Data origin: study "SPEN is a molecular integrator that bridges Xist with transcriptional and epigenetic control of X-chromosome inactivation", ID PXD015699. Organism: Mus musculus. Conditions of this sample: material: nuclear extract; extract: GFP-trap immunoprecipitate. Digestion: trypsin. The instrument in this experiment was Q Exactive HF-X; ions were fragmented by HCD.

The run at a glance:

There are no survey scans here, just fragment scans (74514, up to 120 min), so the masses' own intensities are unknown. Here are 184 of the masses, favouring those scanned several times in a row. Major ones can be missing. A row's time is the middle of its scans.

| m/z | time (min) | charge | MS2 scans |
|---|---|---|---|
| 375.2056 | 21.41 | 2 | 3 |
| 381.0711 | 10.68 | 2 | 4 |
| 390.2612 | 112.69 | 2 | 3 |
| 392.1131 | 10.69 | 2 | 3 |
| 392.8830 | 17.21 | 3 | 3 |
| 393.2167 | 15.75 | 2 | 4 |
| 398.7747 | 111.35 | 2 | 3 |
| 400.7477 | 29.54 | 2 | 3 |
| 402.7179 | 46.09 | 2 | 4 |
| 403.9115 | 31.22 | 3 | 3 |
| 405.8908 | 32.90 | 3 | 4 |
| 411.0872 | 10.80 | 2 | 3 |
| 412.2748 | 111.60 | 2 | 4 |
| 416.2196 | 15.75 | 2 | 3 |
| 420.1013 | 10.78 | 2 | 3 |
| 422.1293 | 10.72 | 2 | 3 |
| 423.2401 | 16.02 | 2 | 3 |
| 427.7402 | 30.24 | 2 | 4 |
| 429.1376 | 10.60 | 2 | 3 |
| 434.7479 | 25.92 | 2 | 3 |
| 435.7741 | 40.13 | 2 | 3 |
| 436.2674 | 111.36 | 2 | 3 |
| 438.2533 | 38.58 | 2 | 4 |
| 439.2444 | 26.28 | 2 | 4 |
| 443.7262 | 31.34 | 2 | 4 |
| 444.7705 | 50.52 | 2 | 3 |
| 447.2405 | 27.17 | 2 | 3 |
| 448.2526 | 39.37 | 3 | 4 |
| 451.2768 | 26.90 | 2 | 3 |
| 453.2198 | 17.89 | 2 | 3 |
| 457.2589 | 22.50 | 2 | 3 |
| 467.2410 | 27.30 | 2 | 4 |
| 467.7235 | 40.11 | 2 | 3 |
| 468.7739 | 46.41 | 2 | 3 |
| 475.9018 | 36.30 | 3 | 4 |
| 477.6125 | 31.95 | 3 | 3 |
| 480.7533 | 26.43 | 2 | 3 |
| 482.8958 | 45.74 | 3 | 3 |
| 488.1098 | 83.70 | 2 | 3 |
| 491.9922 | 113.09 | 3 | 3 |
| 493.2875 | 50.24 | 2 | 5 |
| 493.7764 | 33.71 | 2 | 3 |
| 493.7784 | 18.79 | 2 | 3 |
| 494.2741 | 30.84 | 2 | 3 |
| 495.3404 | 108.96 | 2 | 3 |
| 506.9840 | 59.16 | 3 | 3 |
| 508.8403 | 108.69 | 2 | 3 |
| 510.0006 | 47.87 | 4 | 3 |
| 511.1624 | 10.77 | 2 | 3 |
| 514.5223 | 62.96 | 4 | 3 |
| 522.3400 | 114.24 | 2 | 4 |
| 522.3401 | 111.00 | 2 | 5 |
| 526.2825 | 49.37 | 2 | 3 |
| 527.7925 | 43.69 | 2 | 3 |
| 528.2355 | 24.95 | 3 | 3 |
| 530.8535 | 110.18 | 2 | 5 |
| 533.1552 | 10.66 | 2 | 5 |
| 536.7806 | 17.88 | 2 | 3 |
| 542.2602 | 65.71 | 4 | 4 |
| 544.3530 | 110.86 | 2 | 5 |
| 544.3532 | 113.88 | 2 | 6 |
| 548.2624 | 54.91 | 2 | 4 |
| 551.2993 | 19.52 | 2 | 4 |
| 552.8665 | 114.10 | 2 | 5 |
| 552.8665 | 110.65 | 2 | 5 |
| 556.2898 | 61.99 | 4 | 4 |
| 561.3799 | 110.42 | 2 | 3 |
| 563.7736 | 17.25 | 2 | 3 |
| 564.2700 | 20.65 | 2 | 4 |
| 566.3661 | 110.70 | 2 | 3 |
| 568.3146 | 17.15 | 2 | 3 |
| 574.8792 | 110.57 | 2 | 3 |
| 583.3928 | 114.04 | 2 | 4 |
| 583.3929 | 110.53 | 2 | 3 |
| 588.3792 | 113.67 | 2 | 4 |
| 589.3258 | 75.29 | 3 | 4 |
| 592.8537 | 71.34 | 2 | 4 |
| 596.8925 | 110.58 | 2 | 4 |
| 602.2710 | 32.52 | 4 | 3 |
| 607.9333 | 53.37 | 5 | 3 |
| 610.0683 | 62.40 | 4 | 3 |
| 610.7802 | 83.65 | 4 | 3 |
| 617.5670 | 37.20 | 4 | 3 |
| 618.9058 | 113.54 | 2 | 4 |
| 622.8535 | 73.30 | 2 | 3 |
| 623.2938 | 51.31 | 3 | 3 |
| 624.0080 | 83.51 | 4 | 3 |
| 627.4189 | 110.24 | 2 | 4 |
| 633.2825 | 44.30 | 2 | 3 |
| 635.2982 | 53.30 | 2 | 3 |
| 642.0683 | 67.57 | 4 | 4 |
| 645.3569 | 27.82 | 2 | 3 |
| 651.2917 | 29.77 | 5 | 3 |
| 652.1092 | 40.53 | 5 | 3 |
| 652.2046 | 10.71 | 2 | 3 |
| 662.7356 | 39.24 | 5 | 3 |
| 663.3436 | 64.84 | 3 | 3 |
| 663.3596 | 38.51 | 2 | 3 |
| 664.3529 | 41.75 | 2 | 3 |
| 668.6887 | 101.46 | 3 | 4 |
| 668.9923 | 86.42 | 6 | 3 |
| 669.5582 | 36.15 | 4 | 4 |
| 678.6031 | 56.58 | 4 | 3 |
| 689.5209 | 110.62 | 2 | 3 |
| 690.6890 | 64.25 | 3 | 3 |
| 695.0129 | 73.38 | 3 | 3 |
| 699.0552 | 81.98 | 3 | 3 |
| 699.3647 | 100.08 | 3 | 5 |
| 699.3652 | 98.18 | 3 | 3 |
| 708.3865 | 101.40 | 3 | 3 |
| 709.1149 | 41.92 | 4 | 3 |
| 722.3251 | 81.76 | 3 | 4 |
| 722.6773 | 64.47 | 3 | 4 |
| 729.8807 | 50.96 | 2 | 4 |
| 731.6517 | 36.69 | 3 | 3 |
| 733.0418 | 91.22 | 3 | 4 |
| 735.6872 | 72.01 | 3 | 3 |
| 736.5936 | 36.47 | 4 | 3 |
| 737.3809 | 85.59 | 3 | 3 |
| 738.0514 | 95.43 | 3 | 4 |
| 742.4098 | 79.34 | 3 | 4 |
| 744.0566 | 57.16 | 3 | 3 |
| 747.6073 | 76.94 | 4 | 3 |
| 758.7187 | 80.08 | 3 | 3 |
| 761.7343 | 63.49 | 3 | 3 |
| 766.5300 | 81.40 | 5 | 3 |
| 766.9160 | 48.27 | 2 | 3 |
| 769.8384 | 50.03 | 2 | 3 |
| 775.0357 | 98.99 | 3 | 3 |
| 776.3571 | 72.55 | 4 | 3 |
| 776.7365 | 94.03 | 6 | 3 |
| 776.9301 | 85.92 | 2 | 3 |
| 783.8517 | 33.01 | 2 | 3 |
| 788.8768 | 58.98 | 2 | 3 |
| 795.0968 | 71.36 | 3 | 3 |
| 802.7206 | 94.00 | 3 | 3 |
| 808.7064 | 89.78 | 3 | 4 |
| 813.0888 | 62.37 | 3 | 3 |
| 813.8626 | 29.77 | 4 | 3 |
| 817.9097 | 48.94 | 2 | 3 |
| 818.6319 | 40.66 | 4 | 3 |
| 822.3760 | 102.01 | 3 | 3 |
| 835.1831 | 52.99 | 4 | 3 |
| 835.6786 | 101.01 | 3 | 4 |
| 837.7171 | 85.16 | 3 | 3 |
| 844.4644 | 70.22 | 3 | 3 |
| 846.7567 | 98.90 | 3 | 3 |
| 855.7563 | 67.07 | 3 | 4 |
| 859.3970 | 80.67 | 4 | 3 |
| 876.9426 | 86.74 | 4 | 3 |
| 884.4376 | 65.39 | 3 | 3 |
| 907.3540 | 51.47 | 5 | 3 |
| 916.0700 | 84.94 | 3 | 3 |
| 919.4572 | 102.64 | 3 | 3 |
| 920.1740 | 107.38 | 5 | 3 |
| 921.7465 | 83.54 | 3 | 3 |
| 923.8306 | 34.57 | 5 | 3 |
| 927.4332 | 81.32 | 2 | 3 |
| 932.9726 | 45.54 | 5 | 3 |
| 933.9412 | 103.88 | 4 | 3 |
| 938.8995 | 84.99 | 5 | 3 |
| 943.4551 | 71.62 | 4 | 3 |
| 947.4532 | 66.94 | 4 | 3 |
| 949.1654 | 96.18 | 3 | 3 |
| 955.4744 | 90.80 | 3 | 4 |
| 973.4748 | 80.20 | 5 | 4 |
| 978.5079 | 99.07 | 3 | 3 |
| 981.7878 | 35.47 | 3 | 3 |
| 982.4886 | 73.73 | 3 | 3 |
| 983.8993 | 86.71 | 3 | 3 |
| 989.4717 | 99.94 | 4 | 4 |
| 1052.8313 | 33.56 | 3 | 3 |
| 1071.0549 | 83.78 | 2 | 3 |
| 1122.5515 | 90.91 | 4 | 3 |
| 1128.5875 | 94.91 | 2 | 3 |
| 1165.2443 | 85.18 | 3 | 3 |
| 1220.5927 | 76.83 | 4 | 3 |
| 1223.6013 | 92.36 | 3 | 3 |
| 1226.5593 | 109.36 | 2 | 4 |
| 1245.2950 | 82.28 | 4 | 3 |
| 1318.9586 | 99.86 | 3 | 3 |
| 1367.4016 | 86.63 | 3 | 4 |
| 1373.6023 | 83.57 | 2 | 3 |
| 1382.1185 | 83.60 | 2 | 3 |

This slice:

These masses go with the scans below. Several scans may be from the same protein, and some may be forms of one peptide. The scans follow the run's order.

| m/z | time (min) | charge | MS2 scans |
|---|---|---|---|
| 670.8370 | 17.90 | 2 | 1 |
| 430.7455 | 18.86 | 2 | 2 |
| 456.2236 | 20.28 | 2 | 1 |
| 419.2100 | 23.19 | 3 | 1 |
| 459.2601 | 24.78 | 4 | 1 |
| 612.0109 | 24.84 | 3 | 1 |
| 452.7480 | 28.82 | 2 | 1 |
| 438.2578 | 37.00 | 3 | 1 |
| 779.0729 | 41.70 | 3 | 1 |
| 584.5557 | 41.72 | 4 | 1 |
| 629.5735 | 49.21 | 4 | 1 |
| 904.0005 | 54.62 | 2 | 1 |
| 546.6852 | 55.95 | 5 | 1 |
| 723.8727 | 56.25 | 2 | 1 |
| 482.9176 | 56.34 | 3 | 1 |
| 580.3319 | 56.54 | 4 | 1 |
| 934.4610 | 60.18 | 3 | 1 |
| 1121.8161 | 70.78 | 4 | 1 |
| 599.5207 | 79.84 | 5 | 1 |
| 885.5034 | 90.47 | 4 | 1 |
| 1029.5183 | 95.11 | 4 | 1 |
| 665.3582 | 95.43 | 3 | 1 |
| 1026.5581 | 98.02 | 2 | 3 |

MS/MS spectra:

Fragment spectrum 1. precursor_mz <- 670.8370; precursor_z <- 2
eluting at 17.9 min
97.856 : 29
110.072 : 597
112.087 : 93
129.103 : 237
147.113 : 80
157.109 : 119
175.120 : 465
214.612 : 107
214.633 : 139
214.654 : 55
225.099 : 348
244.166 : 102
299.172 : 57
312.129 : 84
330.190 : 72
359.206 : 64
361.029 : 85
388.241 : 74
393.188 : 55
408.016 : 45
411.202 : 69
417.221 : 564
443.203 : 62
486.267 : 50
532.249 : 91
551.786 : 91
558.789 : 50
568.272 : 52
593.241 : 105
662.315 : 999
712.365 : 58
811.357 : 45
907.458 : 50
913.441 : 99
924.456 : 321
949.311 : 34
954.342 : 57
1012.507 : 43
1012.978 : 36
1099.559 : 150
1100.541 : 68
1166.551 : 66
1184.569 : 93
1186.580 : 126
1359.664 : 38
Proposed peptide: HSSVLERDNQR (confidence 0.99)
Protein: Nucleoprotein TPR (Tpr, F6ZDS4)
Interpreted peaks: y1 175.120, y3 417.221, y4 532.249, y9 2+ 558.789, b2 225.099, b3 312.129, b4 411.202, b8 924.456, b10 1166.551, y1-H2O 157.109, y7-NH3 913.441, y9-NH3 1099.559, y10-NH3 1186.580, b4-H2O 393.188, imm H 110.072, imm R-NH3 112.087

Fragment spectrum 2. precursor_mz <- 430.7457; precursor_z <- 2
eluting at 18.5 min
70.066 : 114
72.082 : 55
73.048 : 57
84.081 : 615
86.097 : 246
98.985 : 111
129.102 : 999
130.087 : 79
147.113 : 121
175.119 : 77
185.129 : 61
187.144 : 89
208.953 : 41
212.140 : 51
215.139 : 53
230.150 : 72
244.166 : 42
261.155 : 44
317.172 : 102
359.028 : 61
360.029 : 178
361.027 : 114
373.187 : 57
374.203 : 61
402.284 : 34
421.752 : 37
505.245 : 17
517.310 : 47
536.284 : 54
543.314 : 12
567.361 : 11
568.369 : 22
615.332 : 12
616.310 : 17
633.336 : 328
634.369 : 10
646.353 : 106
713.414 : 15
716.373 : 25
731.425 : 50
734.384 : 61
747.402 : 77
Proposed peptide: ITEKQNK (confidence 0.65) / LTEDVKR (confidence 0.20) / another sequence or form (confidence 0.15)
Another sequence also explains some of the peaks.
Interpreted peaks under the best match: y1 147.113, y2 261.155, y4 517.310, y5 646.353, y6 747.402, y6 2+ 374.203, b2 215.139, y1-H2O 129.102, y1-NH3 130.087, a2 187.144, imm K-NH3 84.081, imm L/I 86.097

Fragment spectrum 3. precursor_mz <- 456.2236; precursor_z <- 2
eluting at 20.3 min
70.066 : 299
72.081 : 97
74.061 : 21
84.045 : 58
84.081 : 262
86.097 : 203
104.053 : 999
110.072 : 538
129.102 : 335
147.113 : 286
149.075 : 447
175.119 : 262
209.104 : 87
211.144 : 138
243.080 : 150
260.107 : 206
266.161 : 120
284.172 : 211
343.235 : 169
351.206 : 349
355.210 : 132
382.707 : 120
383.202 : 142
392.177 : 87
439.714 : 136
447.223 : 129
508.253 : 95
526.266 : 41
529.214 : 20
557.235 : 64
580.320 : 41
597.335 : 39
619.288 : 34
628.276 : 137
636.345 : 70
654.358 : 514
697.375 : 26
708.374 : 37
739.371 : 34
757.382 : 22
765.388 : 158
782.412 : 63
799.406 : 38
Proposed peptide: not identified

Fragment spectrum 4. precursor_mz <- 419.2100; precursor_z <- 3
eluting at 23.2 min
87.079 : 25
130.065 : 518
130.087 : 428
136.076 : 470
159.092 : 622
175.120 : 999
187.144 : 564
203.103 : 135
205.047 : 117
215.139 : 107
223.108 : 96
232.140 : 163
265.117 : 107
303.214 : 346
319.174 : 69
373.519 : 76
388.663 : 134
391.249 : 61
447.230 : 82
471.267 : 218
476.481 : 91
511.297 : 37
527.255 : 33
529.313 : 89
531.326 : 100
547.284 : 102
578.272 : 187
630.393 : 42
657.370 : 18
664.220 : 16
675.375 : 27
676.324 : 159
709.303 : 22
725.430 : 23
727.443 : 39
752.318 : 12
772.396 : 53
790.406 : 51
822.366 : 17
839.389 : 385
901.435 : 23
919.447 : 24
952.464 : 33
Proposed peptide: TTTIYEEDKR (confidence 0.99)
Protein: Kinesin-like protein KIF23 (Kif23, E9Q5G3)
Interpreted peaks: y1 175.120, y2 303.214, y4 547.284, y5 676.324, y6 839.389, y7 952.464, b2 203.103, y6-NH3 822.366, imm Y 136.076

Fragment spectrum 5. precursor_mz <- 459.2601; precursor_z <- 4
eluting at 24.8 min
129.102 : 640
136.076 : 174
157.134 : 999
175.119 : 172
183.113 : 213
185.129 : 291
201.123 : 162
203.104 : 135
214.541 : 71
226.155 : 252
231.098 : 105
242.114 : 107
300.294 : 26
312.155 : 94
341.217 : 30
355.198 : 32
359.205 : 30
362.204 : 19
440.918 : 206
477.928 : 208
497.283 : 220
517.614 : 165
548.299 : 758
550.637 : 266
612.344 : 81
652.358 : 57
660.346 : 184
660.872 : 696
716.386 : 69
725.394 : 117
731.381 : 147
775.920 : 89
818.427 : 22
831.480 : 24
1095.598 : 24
Proposed peptide: AIVTEPKPEKPERPSR (confidence 0.99)
Protein: Kinesin-like protein KIF23 (Kif23, E9Q5G3)
Interpreted peaks: y1 175.119, y3 359.205, y9 1095.598, y9 2+ 548.299, y10 2+ 612.344, y11 2+ 660.872, y11 3+ 440.918, y12 2+ 725.394, y13 2+ 775.920, y13 3+ 517.614, y14 3+ 550.637, b2 185.129, y11-NH3 2+ 652.358, y12-H2O 2+ 716.386, a2 157.134, int. VT-H2O 183.113, int. VT 201.123, int. TE-CO 203.104, int. PK 226.155, int. TE 231.098, int. EPK 355.198

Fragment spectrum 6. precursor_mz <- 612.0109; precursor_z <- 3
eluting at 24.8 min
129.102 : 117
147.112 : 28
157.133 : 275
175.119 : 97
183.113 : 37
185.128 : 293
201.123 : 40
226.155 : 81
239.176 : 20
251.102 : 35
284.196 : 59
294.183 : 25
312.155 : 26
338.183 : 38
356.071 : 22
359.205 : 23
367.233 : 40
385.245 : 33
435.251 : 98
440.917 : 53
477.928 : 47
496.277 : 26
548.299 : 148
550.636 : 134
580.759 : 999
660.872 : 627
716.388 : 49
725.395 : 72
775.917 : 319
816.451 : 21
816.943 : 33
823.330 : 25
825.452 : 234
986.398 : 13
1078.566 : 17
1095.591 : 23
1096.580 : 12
The same neutral mass as scan 5, at another charge and at about the same time. Shared peaks include that scan's y1, y3, y9, y9 2+, y11 2+, y12 2+, y13 2+ and y14 3+.
Proposed peptide: AIVTEPKPEKPERPSR (confidence 0.99)
Protein: Kinesin-like protein KIF23 (Kif23, E9Q5G3)
Interpreted peaks: y1 175.119, y3 359.205, y7 2+ 435.251, y9 1095.591, y9 2+ 548.299, y11 2+ 660.872, y12 2+ 725.395, y13 2+ 775.917, y14 2+ 825.452, y14 3+ 550.636, b2 185.128, b3 284.196, b4 385.245, y9-NH3 1078.566, y12-H2O 2+ 716.388, y14-H2O 2+ 816.451, y14-NH3 2+ 816.943, b4-H2O 367.233, b5-H2O 496.277, a2 157.133, int. VT-H2O 183.113, int. VT 201.123, int. PK 226.155

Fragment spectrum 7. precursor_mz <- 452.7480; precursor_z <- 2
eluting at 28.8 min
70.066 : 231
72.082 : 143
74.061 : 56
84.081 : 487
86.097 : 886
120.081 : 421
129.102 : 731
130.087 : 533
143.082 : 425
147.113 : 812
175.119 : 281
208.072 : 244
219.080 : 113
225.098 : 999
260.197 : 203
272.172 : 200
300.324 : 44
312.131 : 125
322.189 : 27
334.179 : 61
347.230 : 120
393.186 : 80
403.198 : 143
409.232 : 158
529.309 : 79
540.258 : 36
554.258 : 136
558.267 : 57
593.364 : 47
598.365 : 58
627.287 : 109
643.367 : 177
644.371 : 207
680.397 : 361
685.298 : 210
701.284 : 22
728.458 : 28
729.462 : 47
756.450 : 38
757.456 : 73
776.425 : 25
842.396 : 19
Proposed peptide: SHSVFSIK (confidence 0.99)
Protein: Kinesin-like protein KIF23 (Kif23, E9Q5G3)
Interpreted peaks: y1 147.113, y2 260.197, y3 347.230, y5 593.364, y6 680.397, y7 2+ 409.232, b2 225.098, b3 312.131, b5 558.267, y1-H2O 129.102, y1-NH3 130.087, b4-H2O 393.186, b5-H2O 540.258, b6-H2O 627.287, int. SVF 334.179, imm V 72.082, imm K-NH3 84.081, imm L/I 86.097, imm F 120.081

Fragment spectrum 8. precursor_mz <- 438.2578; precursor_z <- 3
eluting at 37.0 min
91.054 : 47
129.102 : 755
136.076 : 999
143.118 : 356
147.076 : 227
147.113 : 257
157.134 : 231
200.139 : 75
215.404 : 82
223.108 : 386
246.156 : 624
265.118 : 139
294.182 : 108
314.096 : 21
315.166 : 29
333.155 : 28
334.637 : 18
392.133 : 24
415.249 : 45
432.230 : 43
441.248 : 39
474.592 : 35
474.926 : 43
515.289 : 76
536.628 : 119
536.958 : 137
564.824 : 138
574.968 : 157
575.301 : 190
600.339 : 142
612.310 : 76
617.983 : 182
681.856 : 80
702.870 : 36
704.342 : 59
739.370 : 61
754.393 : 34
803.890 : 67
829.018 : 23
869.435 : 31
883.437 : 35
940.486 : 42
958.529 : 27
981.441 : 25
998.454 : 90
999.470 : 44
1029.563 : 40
Proposed peptide: LAVAEVRAENLK (confidence 0.90)
Protein: Nucleoprotein TPR (Tpr, F6ZDS4)
Interpreted peaks: y1 147.113, y7 2+ 415.249, y8 958.529, y9 1029.563, y9 2+ 515.289, y10 2+ 564.824, y11 2+ 600.339, y1-H2O 129.102, a2 157.134

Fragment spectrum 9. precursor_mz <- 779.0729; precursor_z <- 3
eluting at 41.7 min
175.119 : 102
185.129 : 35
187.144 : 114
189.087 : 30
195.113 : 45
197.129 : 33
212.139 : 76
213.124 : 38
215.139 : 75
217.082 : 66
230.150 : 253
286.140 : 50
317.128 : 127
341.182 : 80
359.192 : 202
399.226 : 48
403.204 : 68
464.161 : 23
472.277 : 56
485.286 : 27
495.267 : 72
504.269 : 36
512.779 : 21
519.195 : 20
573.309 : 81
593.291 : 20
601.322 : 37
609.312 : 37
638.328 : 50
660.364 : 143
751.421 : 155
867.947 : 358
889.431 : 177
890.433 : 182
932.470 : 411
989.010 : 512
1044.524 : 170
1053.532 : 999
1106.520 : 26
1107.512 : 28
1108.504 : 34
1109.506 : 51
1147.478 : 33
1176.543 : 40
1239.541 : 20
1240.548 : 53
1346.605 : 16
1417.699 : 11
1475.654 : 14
Proposed peptide: TKELETAQDRNLGIQSQFTR (confidence 0.90)
Protein: Nucleoprotein TPR (Tpr, F6ZDS4)
Interpreted peaks: y1 175.119, y5 638.328, y11 2+ 660.364, y15 2+ 867.947, y16 2+ 932.470, y17 2+ 989.010, y18 2+ 1053.532, b2 230.150, b3 359.192, b4 472.277, b5 601.322, y10-H2O 2+ 573.309, y18-H2O 2+ 1044.524, b2-H2O 212.139, b2-NH3 213.124, b3-H2O 341.182
Probable co-eluting peptide: MGQM[Oxidation]AMGGAMGINNR (2+, m/z 777.84): b3 317.128, y3 403.204, b4 464.161, y9 889.431

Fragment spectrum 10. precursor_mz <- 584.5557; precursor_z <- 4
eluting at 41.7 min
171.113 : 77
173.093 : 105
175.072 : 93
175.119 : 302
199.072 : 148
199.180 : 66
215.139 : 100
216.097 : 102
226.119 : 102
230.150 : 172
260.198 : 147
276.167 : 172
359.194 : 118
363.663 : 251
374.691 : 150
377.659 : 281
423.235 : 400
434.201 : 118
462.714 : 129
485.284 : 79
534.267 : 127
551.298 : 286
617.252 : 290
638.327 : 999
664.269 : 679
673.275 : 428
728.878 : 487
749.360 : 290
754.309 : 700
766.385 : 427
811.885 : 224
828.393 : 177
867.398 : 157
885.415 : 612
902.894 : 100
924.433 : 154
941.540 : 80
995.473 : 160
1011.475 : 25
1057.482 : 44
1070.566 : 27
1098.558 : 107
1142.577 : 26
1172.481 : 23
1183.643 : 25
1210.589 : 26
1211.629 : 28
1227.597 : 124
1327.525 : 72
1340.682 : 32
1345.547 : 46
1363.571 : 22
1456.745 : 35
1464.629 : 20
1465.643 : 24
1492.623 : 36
Same neutral mass as scan 9, at another charge and at about the same time. Shared peaks include that scan's b2, b3, y1 and y5.
Proposed peptide: TKELETAQDRNLGIQSQFTR (confidence 0.90)
Protein: Nucleoprotein TPR (Tpr, F6ZDS4)
Interpreted peaks: y1 175.119, y2 276.167, y3 423.235, y4 551.298, y5 638.327, y6 766.385, b2 230.150, b3 359.194, b13 1456.745, b13 2+ 728.878, y4-NH3 534.267, y6-NH3 749.360, y6-H2O 2+ 374.691

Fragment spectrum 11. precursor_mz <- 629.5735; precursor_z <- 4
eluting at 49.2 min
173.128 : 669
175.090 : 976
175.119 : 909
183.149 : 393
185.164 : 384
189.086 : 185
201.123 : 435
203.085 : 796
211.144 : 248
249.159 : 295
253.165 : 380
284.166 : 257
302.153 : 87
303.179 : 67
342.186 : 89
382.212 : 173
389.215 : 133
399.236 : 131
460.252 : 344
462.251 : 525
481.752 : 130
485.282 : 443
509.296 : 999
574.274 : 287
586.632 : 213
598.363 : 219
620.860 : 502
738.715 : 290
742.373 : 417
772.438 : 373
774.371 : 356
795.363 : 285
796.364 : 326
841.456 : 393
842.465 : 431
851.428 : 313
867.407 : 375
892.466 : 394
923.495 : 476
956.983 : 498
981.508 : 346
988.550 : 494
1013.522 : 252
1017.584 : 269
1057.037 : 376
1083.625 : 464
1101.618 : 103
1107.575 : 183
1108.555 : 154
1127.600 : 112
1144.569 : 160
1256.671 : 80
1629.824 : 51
Proposed peptide: AMVTSLEDSLNKEKQVTEEVHK (confidence 0.90)
Protein: Nucleoprotein TPR (Tpr, F6ZDS4)
Interpreted peaks: y2 284.166, y6 742.373, y7 841.456, y15 2+ 892.466, y16 2+ 956.983, y17 2+ 1013.522, y18 2+ 1057.037, y19 2+ 1107.575, y19 3+ 738.715, b2 203.085, b3 302.153, a2 175.090

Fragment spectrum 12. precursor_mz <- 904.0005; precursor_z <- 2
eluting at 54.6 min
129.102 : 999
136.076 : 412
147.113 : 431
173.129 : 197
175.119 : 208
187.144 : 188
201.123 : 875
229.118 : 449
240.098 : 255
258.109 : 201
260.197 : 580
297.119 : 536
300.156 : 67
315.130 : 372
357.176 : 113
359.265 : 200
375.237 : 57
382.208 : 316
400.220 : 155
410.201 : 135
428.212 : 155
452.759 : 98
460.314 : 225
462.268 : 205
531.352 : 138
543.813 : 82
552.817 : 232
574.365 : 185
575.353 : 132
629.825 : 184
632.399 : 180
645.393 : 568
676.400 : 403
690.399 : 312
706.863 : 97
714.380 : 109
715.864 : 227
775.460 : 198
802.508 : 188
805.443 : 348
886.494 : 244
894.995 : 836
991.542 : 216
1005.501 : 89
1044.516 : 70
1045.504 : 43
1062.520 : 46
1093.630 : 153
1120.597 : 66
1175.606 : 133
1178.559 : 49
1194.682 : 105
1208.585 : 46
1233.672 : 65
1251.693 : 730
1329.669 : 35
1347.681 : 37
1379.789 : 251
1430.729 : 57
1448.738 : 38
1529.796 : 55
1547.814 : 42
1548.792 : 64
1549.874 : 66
Proposed peptide: EQGLKGTYQGLTATVLK (confidence 0.99)
Protein: Tricarboxylate transport protein, mitochondrial (Slc25a1, Q8JZU2)
Interpreted peaks: y1 147.113, y2 260.197, y3 359.265, y4 460.314, y5 531.352, y6 632.399, y8 802.508, y10 1093.630, y11 1194.682, y12 1251.693, y13 1379.789, y13 2+ 690.399, y15 2+ 775.460, b2 258.109, b3 315.130, b4 428.212, b7 714.380, b9 1005.501, b10 1062.520, b11 1175.606, b13 1347.681, b14 1448.738, b15 1547.814, y1-H2O 129.102, y12-H2O 1233.672, b2-H2O 240.098, b3-H2O 297.119, b4-H2O 410.201, b10-H2O 1044.516, b10-NH3 1045.504, b12-H2O 2+ 629.825, b13-H2O 1329.669, b14-H2O 1430.729, b14-H2O 2+ 715.864, b15-H2O 1529.796, a4 400.220, p-H2O 2+ 894.995, int. TV-CO 173.129, int. TV 201.123, imm Y 136.076

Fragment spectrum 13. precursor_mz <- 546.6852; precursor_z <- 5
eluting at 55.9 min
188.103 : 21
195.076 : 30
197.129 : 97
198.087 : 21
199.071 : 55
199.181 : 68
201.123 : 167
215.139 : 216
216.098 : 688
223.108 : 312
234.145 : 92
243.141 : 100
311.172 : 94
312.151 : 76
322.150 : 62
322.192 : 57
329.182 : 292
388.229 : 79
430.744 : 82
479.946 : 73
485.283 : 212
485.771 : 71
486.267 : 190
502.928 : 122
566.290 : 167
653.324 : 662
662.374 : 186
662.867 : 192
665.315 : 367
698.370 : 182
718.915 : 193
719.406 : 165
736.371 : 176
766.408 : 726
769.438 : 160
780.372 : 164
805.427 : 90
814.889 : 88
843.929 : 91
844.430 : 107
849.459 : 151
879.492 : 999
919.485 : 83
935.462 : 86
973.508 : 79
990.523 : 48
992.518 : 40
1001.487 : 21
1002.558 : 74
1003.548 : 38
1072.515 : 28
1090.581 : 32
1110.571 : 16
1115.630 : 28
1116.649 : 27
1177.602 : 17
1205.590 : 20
Proposed peptide: YERELMLHAADVEALQAAKEQVSK (confidence 0.90)
Protein: Nucleoprotein TPR (Tpr, F6ZDS4)
Interpreted peaks: y2 234.145, y8 2+ 430.744, b7 935.462, b8 1072.515, b11 2+ 665.315, b14 2+ 814.889, y9-H2O 2+ 485.771

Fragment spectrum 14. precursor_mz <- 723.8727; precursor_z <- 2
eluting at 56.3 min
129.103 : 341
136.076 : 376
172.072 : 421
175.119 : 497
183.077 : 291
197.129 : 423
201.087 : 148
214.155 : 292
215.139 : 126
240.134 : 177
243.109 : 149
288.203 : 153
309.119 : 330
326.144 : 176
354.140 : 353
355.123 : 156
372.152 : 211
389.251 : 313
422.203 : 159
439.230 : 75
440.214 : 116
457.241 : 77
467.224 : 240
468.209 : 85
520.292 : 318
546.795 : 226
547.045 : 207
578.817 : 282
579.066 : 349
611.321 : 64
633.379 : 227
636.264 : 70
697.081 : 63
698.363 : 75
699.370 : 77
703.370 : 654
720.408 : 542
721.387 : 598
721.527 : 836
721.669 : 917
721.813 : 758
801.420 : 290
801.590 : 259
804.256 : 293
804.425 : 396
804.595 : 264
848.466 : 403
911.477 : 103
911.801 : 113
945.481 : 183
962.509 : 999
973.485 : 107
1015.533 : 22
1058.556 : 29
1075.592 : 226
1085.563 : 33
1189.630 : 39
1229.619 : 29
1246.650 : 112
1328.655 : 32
Proposed peptide: EAGNINQSLMTLR (confidence 0.99)
Protein: Kinesin-like protein KIF23 (Kif23, E9Q5G3)
Interpreted peaks: y1 175.119, y2 288.203, y3 389.251, y4 520.292, y5 633.379, y6 720.408, y7 848.466, y8 962.509, y9 1075.592, y10 1189.630, y11 1246.650, b2 201.087, b4 372.152, y8-NH3 945.481, b2-H2O 183.077, b4-H2O 354.140, b4-NH3 355.123, b5-H2O 467.224, b5-NH3 468.209, int. AGN 243.109

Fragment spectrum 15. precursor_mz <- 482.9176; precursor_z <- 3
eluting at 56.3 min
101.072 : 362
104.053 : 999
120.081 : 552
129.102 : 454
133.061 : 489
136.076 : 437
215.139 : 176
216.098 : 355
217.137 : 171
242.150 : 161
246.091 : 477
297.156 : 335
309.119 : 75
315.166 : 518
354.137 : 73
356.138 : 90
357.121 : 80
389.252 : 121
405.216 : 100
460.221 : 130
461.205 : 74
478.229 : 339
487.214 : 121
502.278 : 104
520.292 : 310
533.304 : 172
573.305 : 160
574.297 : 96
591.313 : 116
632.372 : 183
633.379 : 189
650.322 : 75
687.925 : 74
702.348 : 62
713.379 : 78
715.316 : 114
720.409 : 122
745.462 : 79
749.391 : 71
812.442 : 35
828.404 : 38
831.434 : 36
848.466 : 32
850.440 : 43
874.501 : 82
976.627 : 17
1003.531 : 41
The same neutral mass as scan 14, at another charge and at about the same time. The peaks in common include that scan's y3, y4, y5, y6 and y7.
Proposed peptide: EAGNINQSLMTLR (confidence 0.90)
Protein: Kinesin-like protein KIF23 (Kif23, E9Q5G3)
Interpreted peaks: y3 389.252, y4 520.292, y5 633.379, y6 720.409, y7 848.466, y4-H2O 502.278, y7-NH3 831.434, int. QSLM 460.221, imm Q 101.072, imm M 104.053
Probable co-eluting peptide: LIKGDGEVLEEIVTKER (4+, m/z 482.77): y4 533.304, y5 632.372, y6 745.462, y7 874.501

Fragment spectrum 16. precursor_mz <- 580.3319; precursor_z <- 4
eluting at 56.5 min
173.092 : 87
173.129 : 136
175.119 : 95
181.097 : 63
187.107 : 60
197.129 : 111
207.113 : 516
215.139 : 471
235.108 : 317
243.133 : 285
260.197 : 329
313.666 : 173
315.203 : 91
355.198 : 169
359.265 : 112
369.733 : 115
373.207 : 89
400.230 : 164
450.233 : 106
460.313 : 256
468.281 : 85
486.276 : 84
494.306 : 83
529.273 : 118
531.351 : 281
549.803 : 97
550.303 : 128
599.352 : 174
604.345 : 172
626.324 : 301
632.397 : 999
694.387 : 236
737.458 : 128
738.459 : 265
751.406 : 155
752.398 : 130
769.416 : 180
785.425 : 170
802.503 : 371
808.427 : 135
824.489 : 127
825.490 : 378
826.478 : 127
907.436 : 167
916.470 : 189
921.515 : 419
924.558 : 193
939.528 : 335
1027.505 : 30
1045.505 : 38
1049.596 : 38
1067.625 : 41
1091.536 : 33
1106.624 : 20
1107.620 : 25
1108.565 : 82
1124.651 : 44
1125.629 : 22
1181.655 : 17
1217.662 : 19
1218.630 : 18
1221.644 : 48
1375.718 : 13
Against scan 12, this peptide measures about 511.31 Da heavier. Shared peaks include that scan's y2, y3, y4, y5, y6 and y8. Shifted by that mass: that scan's b2 to 769.416 (b6 here), b4 to 939.528 (b8 here).
Proposed peptide: EIIREQGLKGTYQGLTATVLK (confidence 0.99)
Protein: Tricarboxylate transport protein, mitochondrial (Slc25a1, Q8JZU2)
Interpreted peaks: y2 260.197, y3 359.265, y4 460.313, y5 531.351, y6 632.397, y8 802.503, b2 243.133, b6 769.416, b8 939.528, b9 1067.625, b10 1124.651, b4-H2O 494.306, b6-H2O 751.406, b6-NH3 752.398, b7-H2O 808.427, b8-H2O 921.515, b10-H2O 1106.624, b10-NH3 1107.620, b11-H2O 2+ 604.345, a2 215.139, int. TA 173.092, int. TATV 373.207, int. KGTY 450.233

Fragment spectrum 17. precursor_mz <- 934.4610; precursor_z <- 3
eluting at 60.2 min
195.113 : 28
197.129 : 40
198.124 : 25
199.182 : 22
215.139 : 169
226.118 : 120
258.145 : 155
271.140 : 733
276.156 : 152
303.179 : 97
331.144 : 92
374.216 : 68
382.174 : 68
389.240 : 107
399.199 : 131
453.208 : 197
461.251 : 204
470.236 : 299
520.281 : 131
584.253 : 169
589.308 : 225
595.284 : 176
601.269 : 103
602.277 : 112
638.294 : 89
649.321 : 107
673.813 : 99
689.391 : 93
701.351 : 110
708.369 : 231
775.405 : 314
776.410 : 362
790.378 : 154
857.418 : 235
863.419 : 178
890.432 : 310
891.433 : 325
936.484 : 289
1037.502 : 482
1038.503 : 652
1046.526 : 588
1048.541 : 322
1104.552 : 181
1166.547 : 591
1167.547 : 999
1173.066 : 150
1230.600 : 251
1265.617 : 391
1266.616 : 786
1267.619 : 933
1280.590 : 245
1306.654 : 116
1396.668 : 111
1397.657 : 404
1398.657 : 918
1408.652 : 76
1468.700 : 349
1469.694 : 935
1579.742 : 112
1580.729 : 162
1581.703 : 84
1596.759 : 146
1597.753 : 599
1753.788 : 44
Proposed peptide: TIQDHLLQVEESKDQMEKEMLEK (confidence 0.99)
Protein: Nucleoprotein TPR (Tpr, F6ZDS4)
Interpreted peaks: y2 276.156, y3 389.240, y4 520.281, y5 649.321, y8 1037.502, y10 1280.590, y14 1753.788, b2 215.139, b5 595.284, b6 708.369, b10 2+ 589.308, b11 1306.654, y2-H2O 258.145, y17-H2O 2+ 1038.503, b2-H2O 197.129
Probable co-eluting peptide: NGVQAMVEFDSVQSAQR (2+, m/z 933.45): b3 271.140, y2 303.179, y3 374.216, b4 399.199, b5 470.236, y7 775.405, y8 890.432, y10 1166.547, y11 1265.617

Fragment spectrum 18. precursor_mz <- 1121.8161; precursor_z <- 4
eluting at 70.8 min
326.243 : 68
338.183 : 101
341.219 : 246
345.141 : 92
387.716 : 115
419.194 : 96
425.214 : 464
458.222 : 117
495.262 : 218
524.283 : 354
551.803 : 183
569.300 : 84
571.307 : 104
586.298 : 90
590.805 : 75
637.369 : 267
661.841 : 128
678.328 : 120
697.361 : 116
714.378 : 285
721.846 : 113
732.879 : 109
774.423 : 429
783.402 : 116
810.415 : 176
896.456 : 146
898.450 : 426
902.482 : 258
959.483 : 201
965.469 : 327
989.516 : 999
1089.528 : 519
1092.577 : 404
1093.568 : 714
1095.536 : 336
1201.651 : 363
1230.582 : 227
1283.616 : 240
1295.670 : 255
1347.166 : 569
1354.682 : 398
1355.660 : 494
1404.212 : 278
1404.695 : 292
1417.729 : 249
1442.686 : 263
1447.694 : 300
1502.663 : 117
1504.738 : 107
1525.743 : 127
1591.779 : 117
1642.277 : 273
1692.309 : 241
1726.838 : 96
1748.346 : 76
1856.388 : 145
Proposed peptide: VLLMELEEARGNHVIRDEEVSSADISSSSEVISQHLVSYR (confidence 0.90)
Protein: Nucleoprotein TPR (Tpr, F6ZDS4)
Interpreted peaks: y2 338.183, y3 425.214, y4 524.283, y5 637.369, y6 774.423, y6 2+ 387.716, y7 902.482, y8 989.516, y8 2+ 495.262, y9 2+ 551.803, y10 1201.651, y12 1417.729, y16 2+ 896.456, b3 326.243, b24 2+ 1347.166, b24 3+ 898.450, b30 2+ 1642.277, b32 2+ 1748.346, b28-NH3 2+ 1525.743

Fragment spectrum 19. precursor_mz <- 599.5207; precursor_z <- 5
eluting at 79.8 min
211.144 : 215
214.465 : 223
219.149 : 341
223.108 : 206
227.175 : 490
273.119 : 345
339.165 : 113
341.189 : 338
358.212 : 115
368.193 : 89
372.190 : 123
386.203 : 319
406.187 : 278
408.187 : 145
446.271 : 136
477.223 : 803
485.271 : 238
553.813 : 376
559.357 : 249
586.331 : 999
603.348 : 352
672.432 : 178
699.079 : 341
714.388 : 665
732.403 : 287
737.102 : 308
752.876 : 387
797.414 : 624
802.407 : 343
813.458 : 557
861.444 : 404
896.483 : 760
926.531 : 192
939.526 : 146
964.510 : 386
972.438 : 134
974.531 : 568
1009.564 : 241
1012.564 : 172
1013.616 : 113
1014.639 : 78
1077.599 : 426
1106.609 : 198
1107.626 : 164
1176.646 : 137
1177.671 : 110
Proposed peptide: VFGTHTTQKELFDVVANPLVDDLIHGK (confidence 0.90)
Protein: Kinesin-like protein KIF23 (Kif23, E9Q5G3)
Interpreted peaks: y3 341.189, y7 797.414, y8 896.483, y9 1009.564, y10 1106.609, y10 2+ 553.813, b13 2+ 752.876, b14 2+ 802.407, a2 219.149, int. QKE-H2O 368.193, int. QKE 386.203

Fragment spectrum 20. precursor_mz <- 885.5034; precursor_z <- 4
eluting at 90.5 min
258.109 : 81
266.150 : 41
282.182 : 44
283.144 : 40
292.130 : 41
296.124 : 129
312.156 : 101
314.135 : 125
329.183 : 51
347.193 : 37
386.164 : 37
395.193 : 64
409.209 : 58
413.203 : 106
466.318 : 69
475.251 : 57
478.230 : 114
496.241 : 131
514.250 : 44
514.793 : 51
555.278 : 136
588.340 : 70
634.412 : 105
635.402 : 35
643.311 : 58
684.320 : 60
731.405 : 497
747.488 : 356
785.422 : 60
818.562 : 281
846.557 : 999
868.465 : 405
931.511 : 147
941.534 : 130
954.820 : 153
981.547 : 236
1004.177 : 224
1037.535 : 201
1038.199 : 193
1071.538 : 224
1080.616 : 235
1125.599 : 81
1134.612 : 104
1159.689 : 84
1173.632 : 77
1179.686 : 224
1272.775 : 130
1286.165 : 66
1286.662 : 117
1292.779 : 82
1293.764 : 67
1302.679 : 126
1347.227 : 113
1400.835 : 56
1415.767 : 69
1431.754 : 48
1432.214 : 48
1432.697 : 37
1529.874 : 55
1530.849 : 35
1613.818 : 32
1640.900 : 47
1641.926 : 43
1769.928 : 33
Proposed peptide: RPIVPALVPESLQEQIQSNFIVVIHPGSTTLR (confidence 0.99)
Protein: Actin-related protein 8 (Actr8, Q8R2S9)
Interpreted peaks: y7 731.405, y8 868.465, y9 981.547, y10 1080.616, y11 1179.686, y12 1292.779, y15 1640.900, y17 2+ 941.534, y24 2+ 1347.227, y25 3+ 931.511, b4 466.318, b5 2+ 282.182, b6 634.412, b7 747.488, b8 846.557, b11 1159.689, b12 1272.775, b13 1400.835, b14 1529.874, y20-NH3 2+ 1125.599, a8 818.562, int. QE 258.109, int. PES-H2O 296.124, int. PES 314.135, int. SLQ 329.183, int. VPES 413.203, int. PESLQ 555.278, int. PESLQE 684.320

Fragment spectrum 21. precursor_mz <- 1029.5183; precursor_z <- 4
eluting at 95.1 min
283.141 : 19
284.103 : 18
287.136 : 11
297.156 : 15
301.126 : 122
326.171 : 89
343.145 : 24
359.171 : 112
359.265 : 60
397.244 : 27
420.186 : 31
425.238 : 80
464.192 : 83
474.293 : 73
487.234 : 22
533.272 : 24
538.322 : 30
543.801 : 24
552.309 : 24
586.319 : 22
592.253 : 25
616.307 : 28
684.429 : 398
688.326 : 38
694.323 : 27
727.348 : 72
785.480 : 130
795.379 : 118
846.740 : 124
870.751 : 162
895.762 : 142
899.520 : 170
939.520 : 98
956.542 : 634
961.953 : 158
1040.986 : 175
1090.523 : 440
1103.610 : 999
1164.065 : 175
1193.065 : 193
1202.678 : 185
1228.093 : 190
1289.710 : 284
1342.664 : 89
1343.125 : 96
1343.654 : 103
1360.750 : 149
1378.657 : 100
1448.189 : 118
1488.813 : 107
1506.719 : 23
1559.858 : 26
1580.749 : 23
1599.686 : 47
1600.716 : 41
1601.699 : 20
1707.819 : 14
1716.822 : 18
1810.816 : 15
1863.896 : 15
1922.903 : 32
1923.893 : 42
Proposed peptide: NWYQGDNHNKPMNPLITGVFGATAGAASVFGNTPLDVIK (confidence 0.99)
Protein: Tricarboxylate transport protein, mitochondrial (Slc25a1, Q8JZU2)
Interpreted peaks: y3 359.265, y4 474.293, y6 684.429, y7 785.480, y8 899.520, y9 956.542, y10 1103.610, y10 2+ 552.309, y11 1202.678, y12 1289.710, y13 1360.750, y15 1488.813, y16 1559.858, b2 301.126, b3 464.192, b4 592.253, b13 1599.686, b16 1922.903, b16 2+ 961.953, b18 2+ 1040.986, b18 3+ 694.323, b19 2+ 1090.523, b19 3+ 727.348, b20 2+ 1164.065, b21 3+ 795.379, b22 2+ 1228.093, b29 2+ 1506.719, y9-NH3 939.520, y10-NH3 2+ 543.801, b2-NH3 284.103, b28-H2O 2+ 1448.189, b33-NH3 2+ 1707.819, int. GAAS 287.136, int. PLD 326.171, int. PMN 343.145, int. FGNT 420.186, int. PLDV 425.238, int. PLDVI 538.322, b16 M+1 1923.893

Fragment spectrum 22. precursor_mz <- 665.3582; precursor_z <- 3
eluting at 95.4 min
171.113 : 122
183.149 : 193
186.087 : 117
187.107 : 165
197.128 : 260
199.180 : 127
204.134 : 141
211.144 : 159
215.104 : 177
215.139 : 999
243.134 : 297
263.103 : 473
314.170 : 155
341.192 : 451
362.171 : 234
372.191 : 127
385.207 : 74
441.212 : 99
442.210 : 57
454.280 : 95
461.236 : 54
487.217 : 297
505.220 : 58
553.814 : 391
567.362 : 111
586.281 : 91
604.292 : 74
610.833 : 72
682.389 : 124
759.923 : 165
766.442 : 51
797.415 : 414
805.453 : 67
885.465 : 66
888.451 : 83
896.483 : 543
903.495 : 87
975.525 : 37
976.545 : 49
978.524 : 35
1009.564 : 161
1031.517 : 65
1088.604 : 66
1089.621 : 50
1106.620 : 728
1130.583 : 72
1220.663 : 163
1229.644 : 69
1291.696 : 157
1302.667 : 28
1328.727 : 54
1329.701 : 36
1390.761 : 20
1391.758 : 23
Against scan 19, the neutral mass is about 999.51 Da lighter. Recurring here: scan 19's y3, y7, y8, y9, y10 and y10 2+.
Proposed peptide: ELFDVVANPLVDDLIHGK (confidence 0.99)
Protein: Kinesin-like protein KIF23 (Kif23, E9Q5G3)
Interpreted peaks: y2 204.134, y3 341.192, y4 454.280, y5 567.362, y6 682.389, y7 797.415, y8 896.483, y9 1009.564, y10 1106.620, y10 2+ 553.814, y11 1220.663, y11 2+ 610.833, y12 1291.696, y13 1390.761, b2 243.134, b5 604.292, b8 888.451, y2-NH3 187.107, y10-H2O 1088.604, b3-H2O 372.191, b4-H2O 487.217, b5-H2O 586.281, a2 215.139, int. VA 171.113, int. PL-CO 183.149, int. AN 186.087, int. PL 211.144, int. DV 215.104, int. FD 263.103, int. DVV 314.170, int. FDV 362.171, int. DVVA 385.207, int. FDVV 461.236, y13 M+1 1391.758

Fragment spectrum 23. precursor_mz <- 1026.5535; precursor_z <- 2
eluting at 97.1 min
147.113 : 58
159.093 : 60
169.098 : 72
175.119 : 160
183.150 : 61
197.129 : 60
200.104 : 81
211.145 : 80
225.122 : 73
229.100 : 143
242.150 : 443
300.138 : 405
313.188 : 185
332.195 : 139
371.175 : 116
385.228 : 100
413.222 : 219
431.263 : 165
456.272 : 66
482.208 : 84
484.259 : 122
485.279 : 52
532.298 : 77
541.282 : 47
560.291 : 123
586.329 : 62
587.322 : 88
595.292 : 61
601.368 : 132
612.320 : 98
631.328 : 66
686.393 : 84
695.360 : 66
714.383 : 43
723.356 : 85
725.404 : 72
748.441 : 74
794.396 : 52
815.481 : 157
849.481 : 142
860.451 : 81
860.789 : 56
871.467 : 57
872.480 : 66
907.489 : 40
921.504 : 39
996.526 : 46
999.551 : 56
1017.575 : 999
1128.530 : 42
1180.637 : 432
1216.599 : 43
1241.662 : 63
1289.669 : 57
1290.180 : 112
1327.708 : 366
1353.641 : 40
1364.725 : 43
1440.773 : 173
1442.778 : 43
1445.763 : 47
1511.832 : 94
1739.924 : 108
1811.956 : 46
Proposed peptide: LQAPMALFYPATFGIVGQK (confidence 0.99)
Protein: Actin-related protein 8 (Actr8, Q8R2S9)
Interpreted peaks: y1 147.113, y3 332.195, y4 431.263, y6 601.368, y7 748.441, y8 849.481, y10 1017.575, y11 1180.637, y12 1327.708, y14 1511.832, y16 1739.924, b2 242.150, b3 313.188, b5 541.282, b6 612.320, b7 725.404, b8 872.480, b2-NH3 225.122, b6-NH3 595.292, int. AP 169.098, int. QA 200.104, int. PM 229.100, int. APM 300.138, int. APMA 371.175, int. PMAL 413.222, int. PMALF 560.291, int. PATFGI 587.322, int. PMALFY 723.356

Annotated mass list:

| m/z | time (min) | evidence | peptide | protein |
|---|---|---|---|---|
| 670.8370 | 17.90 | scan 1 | HSSVLERDNQR | Tpr |
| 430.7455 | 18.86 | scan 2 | ITEKQNK (uncertain) | - |
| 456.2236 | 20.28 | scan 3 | unknown | - |
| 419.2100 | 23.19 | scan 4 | TTTIYEEDKR | Kif23 |
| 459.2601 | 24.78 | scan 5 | AIVTEPKPEKPERPSR | Kif23 |
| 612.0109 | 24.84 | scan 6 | AIVTEPKPEKPERPSR | Kif23 |
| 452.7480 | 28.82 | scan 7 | SHSVFSIK | Kif23 |
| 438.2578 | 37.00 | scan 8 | LAVAEVRAENLK | Tpr |
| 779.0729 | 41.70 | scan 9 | TKELETAQDRNLGIQSQFTR | Tpr |
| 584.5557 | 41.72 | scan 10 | TKELETAQDRNLGIQSQFTR | Tpr |
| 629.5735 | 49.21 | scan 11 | AMVTSLEDSLNKEKQVTEEVHK | Tpr |
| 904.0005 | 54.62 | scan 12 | EQGLKGTYQGLTATVLK | Slc25a1 |
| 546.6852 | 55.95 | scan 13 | YERELMLHAADVEALQAAKEQVSK | Tpr |
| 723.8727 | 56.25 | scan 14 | EAGNINQSLMTLR | Kif23 |
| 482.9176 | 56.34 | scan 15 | EAGNINQSLMTLR | Kif23 |
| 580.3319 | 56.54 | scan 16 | EIIREQGLKGTYQGLTATVLK | Slc25a1 |
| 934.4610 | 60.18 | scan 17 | TIQDHLLQVEESKDQMEKEMLEK | Tpr |
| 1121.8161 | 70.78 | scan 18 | VLLMELEEARGNHVIRDEEVSSADISSSSEVISQHLVSYR | Tpr |
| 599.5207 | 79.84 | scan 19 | VFGTHTTQKELFDVVANPLVDDLIHGK | Kif23 |
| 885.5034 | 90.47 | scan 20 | RPIVPALVPESLQEQIQSNFIVVIHPGSTTLR | Actr8 |
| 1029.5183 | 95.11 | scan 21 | NWYQGDNHNKPMNPLITGVFGATAGAASVFGNTPLDVIK | Slc25a1 |
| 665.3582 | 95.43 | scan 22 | ELFDVVANPLVDDLIHGK | Kif23 |
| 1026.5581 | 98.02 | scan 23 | LQAPMALFYPATFGIVGQK | Actr8 |

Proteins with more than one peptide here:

- Scans 1, 8, 9, 10, 11, 13, 17 and 18: 7 peptides of Nucleoprotein TPR (Tpr, F6ZDS4). These scans cover residues 170-189, 397-419, 552-562, 576-615, 848-859, 1041-1062 and 1156-1179 of its 2431 residues.
- Scans 4, 5, 6, 7, 14, 15, 19 and 22: 6 peptides of Kinesin-like protein KIF23 (Kif23, E9Q5G3). These scans cover residues 78-104, 301-308, 356-368, 579-588 and 657-672 of its 953 residues.
- Scans 12, 16 and 21: 3 peptides of Tricarboxylate transport protein, mitochondrial (Slc25a1, Q8JZU2). These scans cover residues 170-190 and 207-245 of its 311 residues.
- Scans 20 and 23: 2 peptides of Actin-related protein 8 (Actr8, Q8R2S9). These scans cover residues 28-59 and 386-404 of its 624 residues.